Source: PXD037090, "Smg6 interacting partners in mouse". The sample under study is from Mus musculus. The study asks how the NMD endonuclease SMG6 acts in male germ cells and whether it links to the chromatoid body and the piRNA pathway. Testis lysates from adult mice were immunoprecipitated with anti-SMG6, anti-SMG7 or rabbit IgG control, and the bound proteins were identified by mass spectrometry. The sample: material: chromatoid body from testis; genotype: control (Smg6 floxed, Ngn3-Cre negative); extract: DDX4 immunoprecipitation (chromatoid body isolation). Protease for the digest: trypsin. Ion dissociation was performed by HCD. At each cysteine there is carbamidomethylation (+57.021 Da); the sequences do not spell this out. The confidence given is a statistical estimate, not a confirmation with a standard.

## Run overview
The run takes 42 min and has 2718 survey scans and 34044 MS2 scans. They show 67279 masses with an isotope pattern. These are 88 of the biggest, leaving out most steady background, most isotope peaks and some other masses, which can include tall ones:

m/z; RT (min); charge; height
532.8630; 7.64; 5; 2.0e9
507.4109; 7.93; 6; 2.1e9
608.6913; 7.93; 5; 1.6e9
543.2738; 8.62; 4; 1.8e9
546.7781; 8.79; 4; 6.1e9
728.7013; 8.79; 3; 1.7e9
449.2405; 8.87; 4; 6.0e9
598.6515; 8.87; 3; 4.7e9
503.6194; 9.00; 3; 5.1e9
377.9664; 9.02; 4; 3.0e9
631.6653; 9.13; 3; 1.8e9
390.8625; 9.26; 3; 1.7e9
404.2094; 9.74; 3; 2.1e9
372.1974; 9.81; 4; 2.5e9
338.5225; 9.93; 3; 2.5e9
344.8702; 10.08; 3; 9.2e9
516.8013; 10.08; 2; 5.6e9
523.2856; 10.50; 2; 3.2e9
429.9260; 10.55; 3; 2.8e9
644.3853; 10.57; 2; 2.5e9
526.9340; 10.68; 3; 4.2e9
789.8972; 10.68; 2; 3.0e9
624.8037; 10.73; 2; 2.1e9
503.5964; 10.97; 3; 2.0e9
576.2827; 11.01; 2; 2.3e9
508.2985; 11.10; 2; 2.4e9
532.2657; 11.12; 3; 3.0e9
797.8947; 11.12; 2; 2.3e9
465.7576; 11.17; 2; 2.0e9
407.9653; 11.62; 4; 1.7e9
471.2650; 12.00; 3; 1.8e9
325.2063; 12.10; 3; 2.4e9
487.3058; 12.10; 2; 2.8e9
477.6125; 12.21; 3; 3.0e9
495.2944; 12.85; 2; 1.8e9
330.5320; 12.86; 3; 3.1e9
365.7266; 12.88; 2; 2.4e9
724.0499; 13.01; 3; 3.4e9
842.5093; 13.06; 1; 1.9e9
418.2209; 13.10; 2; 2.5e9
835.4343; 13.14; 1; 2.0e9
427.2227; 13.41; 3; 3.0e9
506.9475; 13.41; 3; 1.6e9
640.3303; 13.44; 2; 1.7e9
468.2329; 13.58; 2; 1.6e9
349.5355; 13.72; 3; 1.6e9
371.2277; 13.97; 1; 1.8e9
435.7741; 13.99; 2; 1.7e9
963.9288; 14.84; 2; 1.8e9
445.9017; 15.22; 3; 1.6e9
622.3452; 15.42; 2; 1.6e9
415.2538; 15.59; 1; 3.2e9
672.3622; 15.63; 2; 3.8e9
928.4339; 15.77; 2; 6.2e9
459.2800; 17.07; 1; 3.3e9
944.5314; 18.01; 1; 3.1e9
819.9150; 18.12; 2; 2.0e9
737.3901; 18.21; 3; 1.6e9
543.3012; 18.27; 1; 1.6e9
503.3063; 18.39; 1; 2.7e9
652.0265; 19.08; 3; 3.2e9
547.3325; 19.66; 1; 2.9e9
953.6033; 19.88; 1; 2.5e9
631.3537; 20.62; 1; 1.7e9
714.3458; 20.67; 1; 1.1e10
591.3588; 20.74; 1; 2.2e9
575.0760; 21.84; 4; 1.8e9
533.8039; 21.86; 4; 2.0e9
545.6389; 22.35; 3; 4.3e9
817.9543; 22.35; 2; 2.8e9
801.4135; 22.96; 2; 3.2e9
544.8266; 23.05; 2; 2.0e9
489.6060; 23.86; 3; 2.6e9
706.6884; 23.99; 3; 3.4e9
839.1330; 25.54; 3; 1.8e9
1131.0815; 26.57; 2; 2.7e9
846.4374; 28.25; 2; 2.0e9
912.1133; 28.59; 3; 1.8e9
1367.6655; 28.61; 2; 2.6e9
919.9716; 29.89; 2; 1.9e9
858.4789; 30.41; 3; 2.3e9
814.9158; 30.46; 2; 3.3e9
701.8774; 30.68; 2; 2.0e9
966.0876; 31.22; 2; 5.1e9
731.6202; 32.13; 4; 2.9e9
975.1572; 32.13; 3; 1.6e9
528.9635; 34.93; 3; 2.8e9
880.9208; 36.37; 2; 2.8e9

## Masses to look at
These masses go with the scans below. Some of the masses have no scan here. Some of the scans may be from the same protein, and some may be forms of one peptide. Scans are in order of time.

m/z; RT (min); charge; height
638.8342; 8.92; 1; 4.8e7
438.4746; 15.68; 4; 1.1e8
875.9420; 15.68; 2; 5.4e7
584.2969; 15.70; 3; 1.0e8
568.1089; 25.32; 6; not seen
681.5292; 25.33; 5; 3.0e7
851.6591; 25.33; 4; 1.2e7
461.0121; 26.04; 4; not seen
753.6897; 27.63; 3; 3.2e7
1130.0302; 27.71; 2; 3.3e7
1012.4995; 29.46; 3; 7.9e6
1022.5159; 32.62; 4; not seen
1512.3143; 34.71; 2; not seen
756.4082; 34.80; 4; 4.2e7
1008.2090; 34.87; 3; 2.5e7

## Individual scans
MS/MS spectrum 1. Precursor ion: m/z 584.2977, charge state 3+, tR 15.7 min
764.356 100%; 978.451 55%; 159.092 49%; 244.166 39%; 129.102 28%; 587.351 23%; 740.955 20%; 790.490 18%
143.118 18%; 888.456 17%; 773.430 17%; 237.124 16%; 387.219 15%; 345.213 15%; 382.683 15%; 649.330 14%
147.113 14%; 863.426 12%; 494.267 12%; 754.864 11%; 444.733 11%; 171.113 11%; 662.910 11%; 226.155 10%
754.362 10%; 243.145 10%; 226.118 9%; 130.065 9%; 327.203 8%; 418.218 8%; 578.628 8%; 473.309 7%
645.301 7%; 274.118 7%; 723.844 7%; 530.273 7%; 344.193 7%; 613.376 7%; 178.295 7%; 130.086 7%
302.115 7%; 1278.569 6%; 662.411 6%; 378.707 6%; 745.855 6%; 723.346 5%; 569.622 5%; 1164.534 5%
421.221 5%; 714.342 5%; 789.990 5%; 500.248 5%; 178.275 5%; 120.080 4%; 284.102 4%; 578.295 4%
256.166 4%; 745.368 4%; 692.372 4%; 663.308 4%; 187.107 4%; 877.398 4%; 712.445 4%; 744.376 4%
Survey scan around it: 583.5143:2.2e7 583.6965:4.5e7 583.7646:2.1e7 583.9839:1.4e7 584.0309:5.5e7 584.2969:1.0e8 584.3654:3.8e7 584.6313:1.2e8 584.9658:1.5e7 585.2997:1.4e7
Rank 1: TYRIDDVDWNKTPK 0.99
From: Piwi-like protein 2 (Piwil2, Q8CDG1)
Matched peaks: 129.102 is y1-H2O | 130.086 is y1-NH3 | 147.113 is y1 | 159.092 is immonium W | 226.155 is y2-H2O | 237.124 is a2 | 243.145 is int. NK | 244.166 is y2 | 274.118 is int. DW-CO | 302.115 is int. DW | 327.203 is y3-H2O | 344.193 is int. NKT | 345.213 is y3 | 378.707 is y6-NH3(2+) | 382.683 is b6(2+) | 387.219 is y6(2+) | 421.221 is b3 | 444.733 is y7(2+) | 473.309 is y4 | 494.267 is y8(2+) | 500.248 is int. RIDD | 530.273 is int. WNKT | 578.295 is p-H2O(3+) | 578.628 is p-H2O(3+) iso1 | 587.351 is y5 | 649.330 is b5 | 745.855 is b12-NH3(2+) | 754.362 is b12(2+) | 754.864 is b12(2+) iso1 | 764.356 is b6 | 773.430 is y6 | 863.426 is b7 | 888.456 is y7 | 978.451 is b8 | 1164.534 is b9 | 1278.569 is b10

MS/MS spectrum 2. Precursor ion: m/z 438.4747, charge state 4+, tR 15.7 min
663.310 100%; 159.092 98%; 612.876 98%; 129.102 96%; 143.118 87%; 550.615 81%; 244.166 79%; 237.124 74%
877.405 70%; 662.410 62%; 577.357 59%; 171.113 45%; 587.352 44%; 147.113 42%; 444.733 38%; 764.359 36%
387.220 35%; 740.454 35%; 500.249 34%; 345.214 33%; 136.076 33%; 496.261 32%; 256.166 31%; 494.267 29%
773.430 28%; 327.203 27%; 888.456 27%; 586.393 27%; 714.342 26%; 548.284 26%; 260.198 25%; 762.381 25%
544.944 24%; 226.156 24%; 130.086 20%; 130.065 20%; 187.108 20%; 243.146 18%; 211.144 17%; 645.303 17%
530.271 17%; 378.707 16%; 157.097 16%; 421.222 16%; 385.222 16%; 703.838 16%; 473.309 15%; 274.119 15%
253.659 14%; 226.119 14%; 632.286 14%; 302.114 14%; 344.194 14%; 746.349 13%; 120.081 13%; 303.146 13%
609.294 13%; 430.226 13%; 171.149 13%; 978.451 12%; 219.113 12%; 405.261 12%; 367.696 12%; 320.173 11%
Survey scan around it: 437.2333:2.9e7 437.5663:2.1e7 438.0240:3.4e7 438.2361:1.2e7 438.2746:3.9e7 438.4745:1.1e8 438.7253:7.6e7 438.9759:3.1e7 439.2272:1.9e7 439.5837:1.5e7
Same neutral mass as scan 1, at another charge and at about the same time. Recurring here: scan 1's y3, y4, y5, y6, y6(2+), y7, y7(2+) and y8(2+).
Rank 1: TYRIDDVDWNKTPK 0.99
From: Piwi-like protein 2 (Piwil2, Q8CDG1)
Matched peaks: 129.102 is y1-H2O | 130.086 is y1-NH3 | 136.076 is immonium Y | 147.113 is y1 | 159.092 is immonium W | 226.156 is y2-H2O | 237.124 is a2 | 243.146 is int. NK | 244.166 is y2 | 274.119 is int. DW-CO | 302.114 is int. DW | 320.173 is int. YR | 327.203 is y3-H2O | 344.194 is int. NKT | 345.214 is y3 | 378.707 is y6-NH3(2+) | 385.222 is int. RID | 387.220 is y6(2+) | 421.222 is b3 | 444.733 is y7(2+) | 473.309 is y4 | 494.267 is y8(2+) | 496.261 is y12(3+) | 500.249 is int. RIDD | 530.271 is int. WNKT | 548.284 is int. YRID | 550.615 is y13(3+) | 587.352 is y5 | 609.294 is y10(2+) | 703.838 is b11(2+) | 746.349 is b6-H2O | 764.359 is b6 | 773.430 is y6 | 888.456 is y7 | 978.451 is b8

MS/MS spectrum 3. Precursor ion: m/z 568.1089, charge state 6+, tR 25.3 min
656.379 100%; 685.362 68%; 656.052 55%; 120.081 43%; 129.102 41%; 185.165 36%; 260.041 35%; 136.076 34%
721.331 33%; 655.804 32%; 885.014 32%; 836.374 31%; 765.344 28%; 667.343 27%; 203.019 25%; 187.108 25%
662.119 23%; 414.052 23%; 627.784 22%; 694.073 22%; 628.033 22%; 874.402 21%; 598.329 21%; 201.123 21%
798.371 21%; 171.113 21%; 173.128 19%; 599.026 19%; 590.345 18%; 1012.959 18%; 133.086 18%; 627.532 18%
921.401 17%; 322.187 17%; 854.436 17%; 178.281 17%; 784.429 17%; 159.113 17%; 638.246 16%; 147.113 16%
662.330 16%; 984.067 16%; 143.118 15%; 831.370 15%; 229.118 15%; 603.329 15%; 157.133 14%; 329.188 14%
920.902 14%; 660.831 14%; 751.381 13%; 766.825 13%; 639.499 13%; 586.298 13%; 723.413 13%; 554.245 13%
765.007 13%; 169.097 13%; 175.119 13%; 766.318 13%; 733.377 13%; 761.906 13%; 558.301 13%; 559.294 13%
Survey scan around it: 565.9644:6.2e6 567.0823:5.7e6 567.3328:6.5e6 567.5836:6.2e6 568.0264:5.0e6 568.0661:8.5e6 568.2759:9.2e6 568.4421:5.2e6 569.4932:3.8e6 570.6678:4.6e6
Rank 1: VIRNDSVLDVMHAIYQQNKEHFQDECSK 0.90
From: Piwi-like protein 2 (Piwil2, Q8CDG1)
Matched peaks: 120.081 is immonium F | 129.102 is y1-H2O | 136.076 is immonium Y | 147.113 is y1 | 185.165 is a2 | 322.187 is int. HAI | 598.329 is b5 | 638.246 is y5 | 685.362 is b6 | 721.331 is y17(3+) | 765.007 is y18(3+) | 765.344 is y18(3+) iso1 | 766.825 is y12-NH3(2+) | 784.429 is b7 | 836.374 is y20(3+) | 920.902 is y14(2+) | 921.401 is y14(2+) iso1 | 1012.959 is y16(2+)

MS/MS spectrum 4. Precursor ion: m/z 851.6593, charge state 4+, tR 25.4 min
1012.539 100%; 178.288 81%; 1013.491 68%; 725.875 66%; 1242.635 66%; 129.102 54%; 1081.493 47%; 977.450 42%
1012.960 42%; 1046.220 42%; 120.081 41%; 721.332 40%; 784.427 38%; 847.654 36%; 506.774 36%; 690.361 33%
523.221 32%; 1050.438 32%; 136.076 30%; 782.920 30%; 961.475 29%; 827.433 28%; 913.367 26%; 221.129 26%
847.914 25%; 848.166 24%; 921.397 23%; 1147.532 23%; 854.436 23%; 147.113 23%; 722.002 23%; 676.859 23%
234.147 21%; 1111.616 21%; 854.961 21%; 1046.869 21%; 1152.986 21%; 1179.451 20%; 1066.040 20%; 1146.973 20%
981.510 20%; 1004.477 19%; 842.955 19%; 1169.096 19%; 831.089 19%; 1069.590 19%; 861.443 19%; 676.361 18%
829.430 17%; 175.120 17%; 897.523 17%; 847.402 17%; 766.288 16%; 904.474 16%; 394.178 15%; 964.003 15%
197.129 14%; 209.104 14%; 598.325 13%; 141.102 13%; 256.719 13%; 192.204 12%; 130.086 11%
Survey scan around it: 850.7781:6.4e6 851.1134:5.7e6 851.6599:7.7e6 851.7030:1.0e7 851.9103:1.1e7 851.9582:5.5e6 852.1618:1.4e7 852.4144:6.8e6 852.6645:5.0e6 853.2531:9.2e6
The same neutral mass as scan 3, in a different charge state and at about the same time. Shared peaks include that scan's b5, b7, y1, y16(2+) and y17(3+).
Rank 1: VIRNDSVLDVMHAIYQQNKEHFQDECSK 0.99
From: Piwi-like protein 2 (Piwil2, Q8CDG1)
Matched peaks: 120.081 is immonium F | 129.102 is y1-H2O | 130.086 is y1-NH3 | 136.076 is immonium Y | 147.113 is y1 | 209.104 is int. HA | 234.147 is y2 | 394.178 is y3 | 506.774 is b9(2+) | 523.221 is y4 | 598.325 is b5 | 690.361 is b12(2+) | 721.332 is y17(3+) | 725.875 is b13(2+) | 784.427 is b7 | 831.089 is b21(3+) | 847.402 is p-NH3(4+) | 847.654 is p-NH3(4+) iso1 | 854.961 is b15-H2O(2+) | 897.523 is b8 | 913.367 is y7 | 977.450 is y15(2+) | 1012.539 is b9 | 1012.960 is y16(2+) | 1050.438 is y8 | 1081.493 is y17(2+) | 1111.616 is b10 | 1169.096 is b20-NH3(2+) | 1179.451 is y9 | 1242.635 is b11

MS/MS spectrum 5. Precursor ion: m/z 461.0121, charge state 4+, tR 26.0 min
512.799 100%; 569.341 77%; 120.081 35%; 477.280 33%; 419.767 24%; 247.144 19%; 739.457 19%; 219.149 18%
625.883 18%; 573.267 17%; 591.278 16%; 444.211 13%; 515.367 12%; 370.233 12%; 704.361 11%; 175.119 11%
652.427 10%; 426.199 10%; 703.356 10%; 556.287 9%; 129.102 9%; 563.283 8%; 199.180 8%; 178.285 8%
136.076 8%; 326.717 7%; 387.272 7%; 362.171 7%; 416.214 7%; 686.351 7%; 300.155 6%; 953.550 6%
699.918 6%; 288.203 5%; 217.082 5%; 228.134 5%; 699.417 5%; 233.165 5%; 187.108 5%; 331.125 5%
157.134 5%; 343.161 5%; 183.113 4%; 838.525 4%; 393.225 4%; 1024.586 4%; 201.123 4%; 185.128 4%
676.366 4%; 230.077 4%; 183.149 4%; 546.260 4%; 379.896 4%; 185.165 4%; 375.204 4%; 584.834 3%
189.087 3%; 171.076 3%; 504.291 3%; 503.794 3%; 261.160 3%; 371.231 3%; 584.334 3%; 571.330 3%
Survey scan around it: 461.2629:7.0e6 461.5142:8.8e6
Rank 1: TDGGLFLLADVSHKVIR 0.99
From: Piwi-like protein 2 (Piwil2, Q8CDG1)
Matched peaks: 120.081 is immonium F | 157.134 is int. LA-CO | 175.119 is y1 | 185.128 is int. LA | 187.108 is int. VS | 189.087 is a2 | 217.082 is b2 | 228.134 is int. GGL | 230.077 is int. DGG | 233.165 is int. LF-CO | 261.160 is int. LF | 288.203 is y2 | 300.155 is int. LAD | 326.717 is y5(2+) | 331.125 is b4 | 343.161 is int. DGGL | 370.233 is y6(2+) | 375.204 is int. GGLF | 379.896 is y10(3+) | 387.272 is y3 | 416.214 is a5 | 419.767 is y7(2+) | 426.199 is b5-H2O | 444.211 is b5 | 477.280 is y8(2+) | 503.794 is y9-H2O(2+) | 504.291 is y9-NH3(2+) | 512.799 is y9(2+) | 515.367 is y4 | 563.283 is a6 | 569.341 is y10(2+) | 573.267 is b6-H2O | 591.278 is b6 | 625.883 is y11(2+) | 652.427 is y5 | 676.366 is a7 | 686.351 is b7-H2O | 699.417 is y12(2+) | 699.918 is y12(2+) iso1 | 704.361 is b7 | 739.457 is y6 | 838.525 is y7 | 953.550 is y8 | 1024.586 is y9

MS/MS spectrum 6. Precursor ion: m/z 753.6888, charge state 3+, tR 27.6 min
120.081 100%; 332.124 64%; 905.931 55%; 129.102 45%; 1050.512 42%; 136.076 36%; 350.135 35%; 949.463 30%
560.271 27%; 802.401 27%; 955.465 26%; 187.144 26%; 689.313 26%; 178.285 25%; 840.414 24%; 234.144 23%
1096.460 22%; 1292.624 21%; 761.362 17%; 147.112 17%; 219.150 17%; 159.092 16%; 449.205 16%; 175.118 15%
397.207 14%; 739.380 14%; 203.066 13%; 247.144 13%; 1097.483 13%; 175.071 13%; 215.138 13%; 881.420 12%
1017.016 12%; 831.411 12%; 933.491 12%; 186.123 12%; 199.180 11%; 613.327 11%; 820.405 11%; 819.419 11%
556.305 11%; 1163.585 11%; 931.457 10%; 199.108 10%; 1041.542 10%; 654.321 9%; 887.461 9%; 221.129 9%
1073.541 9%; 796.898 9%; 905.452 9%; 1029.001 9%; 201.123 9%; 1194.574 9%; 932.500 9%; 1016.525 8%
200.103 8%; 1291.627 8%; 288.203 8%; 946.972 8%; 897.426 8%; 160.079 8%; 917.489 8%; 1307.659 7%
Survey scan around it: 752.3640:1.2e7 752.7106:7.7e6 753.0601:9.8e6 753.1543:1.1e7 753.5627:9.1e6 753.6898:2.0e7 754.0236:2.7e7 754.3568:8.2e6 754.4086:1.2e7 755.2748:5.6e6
Rank 1: DSFVMSDGKEITFLEYYSK 0.99
From: Piwi-like protein 2 (Piwil2, Q8CDG1)
Matched peaks: 120.081 is immonium F | 129.102 is y1-H2O | 136.076 is immonium Y | 147.112 is y1 | 175.071 is a2 | 186.123 is int. GK | 187.144 is int. IT-CO | 199.108 is y3(2+) | 203.066 is b2 | 215.138 is int. IT | 219.150 is int. FV-CO | 234.144 is y2 | 247.144 is int. FV | 332.124 is b3-H2O | 350.135 is b3 | 397.207 is y3 | 449.205 is b4 | 560.271 is y4 | 689.313 is y5 | 739.380 is y12(2+) | 796.898 is y13(2+) | 802.401 is y6 | 831.411 is y14-H2O(2+) | 840.414 is y14(2+) | 897.426 is y15-NH3(2+) | 905.931 is y15(2+) | 931.457 is y7-H2O | 949.463 is y7 | 955.465 is y16(2+) | 1029.001 is y17(2+) | 1050.512 is y8 | 1096.460 is b10 | 1163.585 is y9

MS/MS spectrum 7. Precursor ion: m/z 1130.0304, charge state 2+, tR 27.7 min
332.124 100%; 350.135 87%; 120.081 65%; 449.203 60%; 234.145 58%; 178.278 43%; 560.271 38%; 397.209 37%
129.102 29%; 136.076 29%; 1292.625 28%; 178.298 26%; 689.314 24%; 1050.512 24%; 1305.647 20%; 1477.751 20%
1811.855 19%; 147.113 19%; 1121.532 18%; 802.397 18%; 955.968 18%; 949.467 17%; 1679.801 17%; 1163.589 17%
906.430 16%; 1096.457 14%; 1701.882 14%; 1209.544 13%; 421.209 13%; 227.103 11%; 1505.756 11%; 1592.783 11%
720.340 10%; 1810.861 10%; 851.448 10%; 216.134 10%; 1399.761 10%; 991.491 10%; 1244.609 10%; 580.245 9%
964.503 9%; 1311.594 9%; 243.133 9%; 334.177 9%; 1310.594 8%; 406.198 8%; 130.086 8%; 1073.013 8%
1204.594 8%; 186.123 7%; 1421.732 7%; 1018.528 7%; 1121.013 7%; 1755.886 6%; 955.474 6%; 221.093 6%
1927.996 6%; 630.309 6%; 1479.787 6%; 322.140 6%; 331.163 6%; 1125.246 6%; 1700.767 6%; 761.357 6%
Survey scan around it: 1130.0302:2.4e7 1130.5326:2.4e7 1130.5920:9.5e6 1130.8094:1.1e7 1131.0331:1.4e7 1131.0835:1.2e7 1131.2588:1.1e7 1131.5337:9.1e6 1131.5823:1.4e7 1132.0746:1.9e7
The same neutral mass as scan 6, in a different charge state and at about the same time. The peaks in common include scan 6's y3, y4, y5, y6, y7, y8, y9 and y16(2+).
Rank 1: DSFVMSDGKEITFLEYYSK 0.99
From: Piwi-like protein 2 (Piwil2, Q8CDG1)
Matched peaks: 120.081 is immonium F | 129.102 is y1-H2O | 130.086 is y1-NH3 | 136.076 is immonium Y | 147.113 is y1 | 186.123 is int. GK | 216.134 is y2-H2O | 234.145 is y2 | 243.133 is int. EI | 322.140 is a3 | 332.124 is b3-H2O | 334.177 is int. SFV | 350.135 is b3 | 397.209 is y3 | 406.198 is int. LEY | 421.209 is a4 | 449.203 is b4 | 560.271 is y4 | 580.245 is b5 | 689.314 is y5 | 802.397 is y6 | 949.467 is y7 | 955.474 is y16(2+) | 1050.512 is y8 | 1096.457 is b10 | 1121.013 is p-H2O(2+) | 1163.589 is y9 | 1209.544 is b11 | 1310.594 is b12 | 1311.594 is b12 iso1 | 1477.751 is y12 | 1592.783 is y13 | 1679.801 is y14 | 1810.861 is y15 | 1811.855 is y15 iso1

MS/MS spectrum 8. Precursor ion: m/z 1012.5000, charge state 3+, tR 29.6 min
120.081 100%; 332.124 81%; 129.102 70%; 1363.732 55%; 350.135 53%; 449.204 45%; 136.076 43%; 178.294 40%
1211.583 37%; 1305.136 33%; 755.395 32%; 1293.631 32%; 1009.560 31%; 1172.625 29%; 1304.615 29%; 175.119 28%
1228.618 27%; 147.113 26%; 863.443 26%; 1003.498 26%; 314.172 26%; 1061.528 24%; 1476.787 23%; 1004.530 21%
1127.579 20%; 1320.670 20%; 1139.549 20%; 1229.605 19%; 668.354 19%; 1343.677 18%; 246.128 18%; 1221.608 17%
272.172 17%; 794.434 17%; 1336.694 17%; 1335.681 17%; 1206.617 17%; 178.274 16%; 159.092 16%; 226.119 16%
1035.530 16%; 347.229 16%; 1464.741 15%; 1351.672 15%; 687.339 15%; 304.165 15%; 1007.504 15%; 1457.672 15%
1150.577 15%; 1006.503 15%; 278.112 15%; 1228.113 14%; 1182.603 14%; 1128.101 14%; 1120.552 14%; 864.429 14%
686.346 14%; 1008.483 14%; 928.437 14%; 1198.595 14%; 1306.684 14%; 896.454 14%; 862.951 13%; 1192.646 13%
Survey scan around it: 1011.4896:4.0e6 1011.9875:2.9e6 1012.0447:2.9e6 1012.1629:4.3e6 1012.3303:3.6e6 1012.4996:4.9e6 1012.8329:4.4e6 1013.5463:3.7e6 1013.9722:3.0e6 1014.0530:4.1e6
Rank 1: DSFVMSDGKEITFLEYYSKNYGITVK via the M+1 peak 0.90
From: Piwi-like protein 2 (Piwil2, Q8CDG1)
Matched peaks: 120.081 is immonium F | 129.102 is y1-H2O | 136.076 is immonium Y | 147.113 is y1 | 332.124 is b3-H2O | 347.229 is y3 | 350.135 is b3 | 449.204 is b4 | 668.354 is y11(2+) | 794.434 is y7 | 862.951 is y14(2+) | 1006.503 is p-NH3(3+) | 1009.560 is y9 | 1172.625 is y10 | 1228.113 is y21(2+) | 1228.618 is y21(2+) iso1 | 1293.631 is y22(2+) | 1335.681 is y11 | 1336.694 is y11 iso1 | 1457.672 is b13 | 1464.741 is y12

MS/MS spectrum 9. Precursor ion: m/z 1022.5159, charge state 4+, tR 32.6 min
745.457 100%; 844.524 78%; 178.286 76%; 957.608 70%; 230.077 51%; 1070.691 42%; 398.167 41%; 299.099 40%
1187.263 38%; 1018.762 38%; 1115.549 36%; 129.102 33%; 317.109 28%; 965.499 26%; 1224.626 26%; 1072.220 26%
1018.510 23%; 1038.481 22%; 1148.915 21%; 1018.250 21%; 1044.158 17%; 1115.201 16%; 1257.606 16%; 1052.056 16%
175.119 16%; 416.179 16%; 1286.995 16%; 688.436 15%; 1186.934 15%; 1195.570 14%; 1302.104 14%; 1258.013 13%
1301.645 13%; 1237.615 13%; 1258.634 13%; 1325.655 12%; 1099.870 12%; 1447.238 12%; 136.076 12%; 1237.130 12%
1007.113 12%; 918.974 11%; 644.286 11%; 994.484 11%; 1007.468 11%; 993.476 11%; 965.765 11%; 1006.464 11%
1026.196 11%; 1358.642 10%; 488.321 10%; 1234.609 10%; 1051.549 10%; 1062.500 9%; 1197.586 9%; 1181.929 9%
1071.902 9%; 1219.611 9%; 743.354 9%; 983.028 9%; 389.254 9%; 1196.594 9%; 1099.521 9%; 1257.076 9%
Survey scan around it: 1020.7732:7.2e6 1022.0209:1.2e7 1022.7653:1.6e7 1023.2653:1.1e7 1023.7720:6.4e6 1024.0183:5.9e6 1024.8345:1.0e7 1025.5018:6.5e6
Rank 1: NDSVLDVMHAIYQQNKEHFQDECSKLLVGSIVITR 0.99
From: Piwi-like protein 2 (Piwil2, Q8CDG1)
Matched peaks: 136.076 is immonium Y | 175.119 is y1 | 230.077 is b2 | 299.099 is b3-H2O | 317.109 is b3 | 389.254 is y3 | 398.167 is b4-H2O | 416.179 is b4 | 488.321 is y4 | 644.286 is b6 | 688.436 is y6 | 743.354 is b7 | 745.457 is y7 | 844.524 is y8 | 957.608 is y9 | 983.028 is y17(2+) | 993.476 is b17(2+) | 1006.464 is b25(3+) | 1018.250 is p-NH3(4+) | 1018.510 is p-NH3(4+) iso1 | 1018.762 is p-NH3(4+) iso2 | 1026.196 is y26(3+) | 1044.158 is b26(3+) | 1051.549 is y18(2+) | 1052.056 is y18(2+) iso1 | 1070.691 is y10 | 1071.902 is y27(3+) | 1115.549 is y28(3+) | 1186.934 is y30(3+) | 1187.263 is y30(3+) iso1 | 1195.570 is b11 | 1224.626 is y31(3+) | 1237.130 is y21(2+) | 1257.076 is b21(2+) | 1358.642 is b12

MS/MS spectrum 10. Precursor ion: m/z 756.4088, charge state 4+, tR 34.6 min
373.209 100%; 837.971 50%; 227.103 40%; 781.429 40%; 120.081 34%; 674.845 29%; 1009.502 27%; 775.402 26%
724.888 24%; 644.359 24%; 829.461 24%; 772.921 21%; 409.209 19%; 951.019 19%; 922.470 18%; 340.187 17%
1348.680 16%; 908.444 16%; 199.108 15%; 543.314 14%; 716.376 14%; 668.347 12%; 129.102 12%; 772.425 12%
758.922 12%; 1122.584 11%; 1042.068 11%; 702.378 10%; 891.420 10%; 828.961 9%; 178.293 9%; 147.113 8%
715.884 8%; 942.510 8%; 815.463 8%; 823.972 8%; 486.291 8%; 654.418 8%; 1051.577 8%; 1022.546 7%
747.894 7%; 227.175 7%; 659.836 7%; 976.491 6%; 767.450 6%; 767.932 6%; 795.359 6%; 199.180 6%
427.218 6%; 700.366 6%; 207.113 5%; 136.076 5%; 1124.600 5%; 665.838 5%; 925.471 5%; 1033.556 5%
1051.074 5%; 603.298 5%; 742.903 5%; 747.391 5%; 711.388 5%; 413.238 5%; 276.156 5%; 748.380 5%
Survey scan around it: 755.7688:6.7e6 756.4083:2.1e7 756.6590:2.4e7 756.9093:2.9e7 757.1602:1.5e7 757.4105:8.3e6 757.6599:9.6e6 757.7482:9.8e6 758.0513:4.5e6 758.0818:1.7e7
Rank 1: QNNHGMLLKGEILLLPELSFMTGIPEK 0.99
From: Piwi-like protein 2 (Piwil2, Q8CDG1)
Matched peaks: 120.081 is immonium F | 129.102 is y1-H2O | 147.113 is y1 | 199.108 is int. PE-CO | 199.180 is int. LL-CO | 227.103 is int. PE | 227.175 is int. LL | 276.156 is y2 | 340.187 is int. LPE | 373.209 is y3 | 413.238 is int. GEIL | 427.218 is int. PELS | 486.291 is y4 | 543.314 is y5 | 644.359 is y6 | 659.836 is b12-NH3(2+) | 665.838 is y12-H2O(2+) | 668.347 is b12(2+) | 674.845 is y12(2+) | 715.884 is b13-H2O(2+) | 716.376 is b13-NH3(2+) | 724.888 is b13(2+) | 772.425 is b14-H2O(2+) | 772.921 is b14-NH3(2+) | 775.402 is y7 | 781.429 is b14(2+) | 795.359 is b7 | 828.961 is b15-H2O(2+) | 829.461 is b15-NH3(2+) | 837.971 is b15(2+) | 891.420 is b8-NH3 | 908.444 is b8 | 922.470 is y8 | 942.510 is b17-NH3(2+) | 951.019 is b17(2+) | 1009.502 is y9 | 1042.068 is b19-H2O(2+) | 1051.074 is b19(2+) | 1051.577 is b19(2+) iso1 | 1122.584 is y10 | 1348.680 is y12

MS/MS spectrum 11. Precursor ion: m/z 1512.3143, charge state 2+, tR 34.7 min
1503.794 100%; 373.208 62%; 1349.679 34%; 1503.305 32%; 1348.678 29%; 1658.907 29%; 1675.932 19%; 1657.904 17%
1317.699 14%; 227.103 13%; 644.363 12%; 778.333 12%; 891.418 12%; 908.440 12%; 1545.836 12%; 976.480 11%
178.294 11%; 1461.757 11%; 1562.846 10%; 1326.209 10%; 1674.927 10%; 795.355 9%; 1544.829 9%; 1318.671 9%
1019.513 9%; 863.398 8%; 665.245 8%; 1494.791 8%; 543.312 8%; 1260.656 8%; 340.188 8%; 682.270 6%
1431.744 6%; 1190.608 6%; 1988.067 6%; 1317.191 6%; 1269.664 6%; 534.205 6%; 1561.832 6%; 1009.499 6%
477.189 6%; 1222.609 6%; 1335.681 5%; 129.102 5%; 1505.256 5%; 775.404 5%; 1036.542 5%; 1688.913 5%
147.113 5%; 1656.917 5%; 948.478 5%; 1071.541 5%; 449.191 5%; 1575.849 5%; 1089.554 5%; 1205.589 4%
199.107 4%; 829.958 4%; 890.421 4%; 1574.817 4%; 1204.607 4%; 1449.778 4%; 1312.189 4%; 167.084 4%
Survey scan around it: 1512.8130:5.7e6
Rank 1: QNNHGMLLKGEILLLPELSFMTGIPEK via the M+1 peak 0.99
From: Piwi-like protein 2 (Piwil2, Q8CDG1)
Matched peaks: 129.102 is y1-H2O | 147.113 is y1 | 199.107 is int. PE-CO | 227.103 is int. PE | 340.188 is int. LPE | 373.208 is y3 | 477.189 is b4-NH3 | 534.205 is b5-NH3 | 543.312 is y5 | 644.363 is y6 | 665.245 is b6-NH3 | 682.270 is b6 | 775.404 is y7 | 778.333 is b7-NH3 | 795.355 is b7 | 890.421 is b8-H2O | 891.418 is b8-NH3 | 908.440 is b8 | 1009.499 is y9 | 1019.513 is b9-NH3 | 1036.542 is b9 | 1222.609 is b11 | 1260.656 is b23-NH3(2+) | 1317.191 is b24-NH3(2+) | 1317.699 is b24-NH3(2+) iso1 | 1318.671 is b12-NH3 | 1335.681 is b12 | 1348.678 is y12 | 1349.679 is y12 iso1 | 1431.744 is b13-NH3 | 1461.757 is y13 | 1503.305 is p-NH3(2+) | 1503.794 is p-NH3(2+) iso1 | 1544.829 is b14-NH3 | 1545.836 is b14-NH3 iso1 | 1561.832 is b14 | 1562.846 is b14 iso1 | 1656.917 is b15-H2O | 1657.904 is b15-NH3 | 1658.907 is b15-NH3 iso1 | 1674.927 is b15 | 1675.932 is b15 iso1

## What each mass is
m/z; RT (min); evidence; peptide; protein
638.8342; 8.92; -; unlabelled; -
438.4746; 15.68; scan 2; TYRIDDVDWNKTPK; Piwil2
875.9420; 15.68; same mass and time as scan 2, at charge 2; TYRIDDVDWNKTPK; Piwil2
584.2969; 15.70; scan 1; TYRIDDVDWNKTPK; Piwil2
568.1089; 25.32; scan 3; VIRNDSVLDVMHAIYQQNKEHFQDECSK; Piwil2
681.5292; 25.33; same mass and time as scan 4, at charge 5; VIRNDSVLDVMHAIYQQNKEHFQDECSK; Piwil2
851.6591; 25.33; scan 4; VIRNDSVLDVMHAIYQQNKEHFQDECSK; Piwil2
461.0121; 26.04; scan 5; TDGGLFLLADVSHKVIR; Piwil2
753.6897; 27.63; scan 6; DSFVMSDGKEITFLEYYSK; Piwil2
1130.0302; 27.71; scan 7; DSFVMSDGKEITFLEYYSK; Piwil2
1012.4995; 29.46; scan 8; DSFVMSDGKEITFLEYYSKNYGITVK via the M+1 peak; Piwil2
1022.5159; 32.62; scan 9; NDSVLDVMHAIYQQNKEHFQDECSKLLVGSIVITR; Piwil2
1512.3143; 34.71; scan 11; QNNHGMLLKGEILLLPELSFMTGIPEK via the M+1 peak; Piwil2
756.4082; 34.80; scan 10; QNNHGMLLKGEILLLPELSFMTGIPEK; Piwil2
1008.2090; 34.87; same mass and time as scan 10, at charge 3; QNNHGMLLKGEILLLPELSFMTGIPEK; Piwil2

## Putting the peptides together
- Scans 1, 2, 3, 4, 5, 6, 7, 8, 9, 10 and 11: 7 peptides of Piwi-like protein 2 (Piwil2, Q8CDG1). These scans cover residues 368-419, 424-463 and 478-504 of its 971 residues.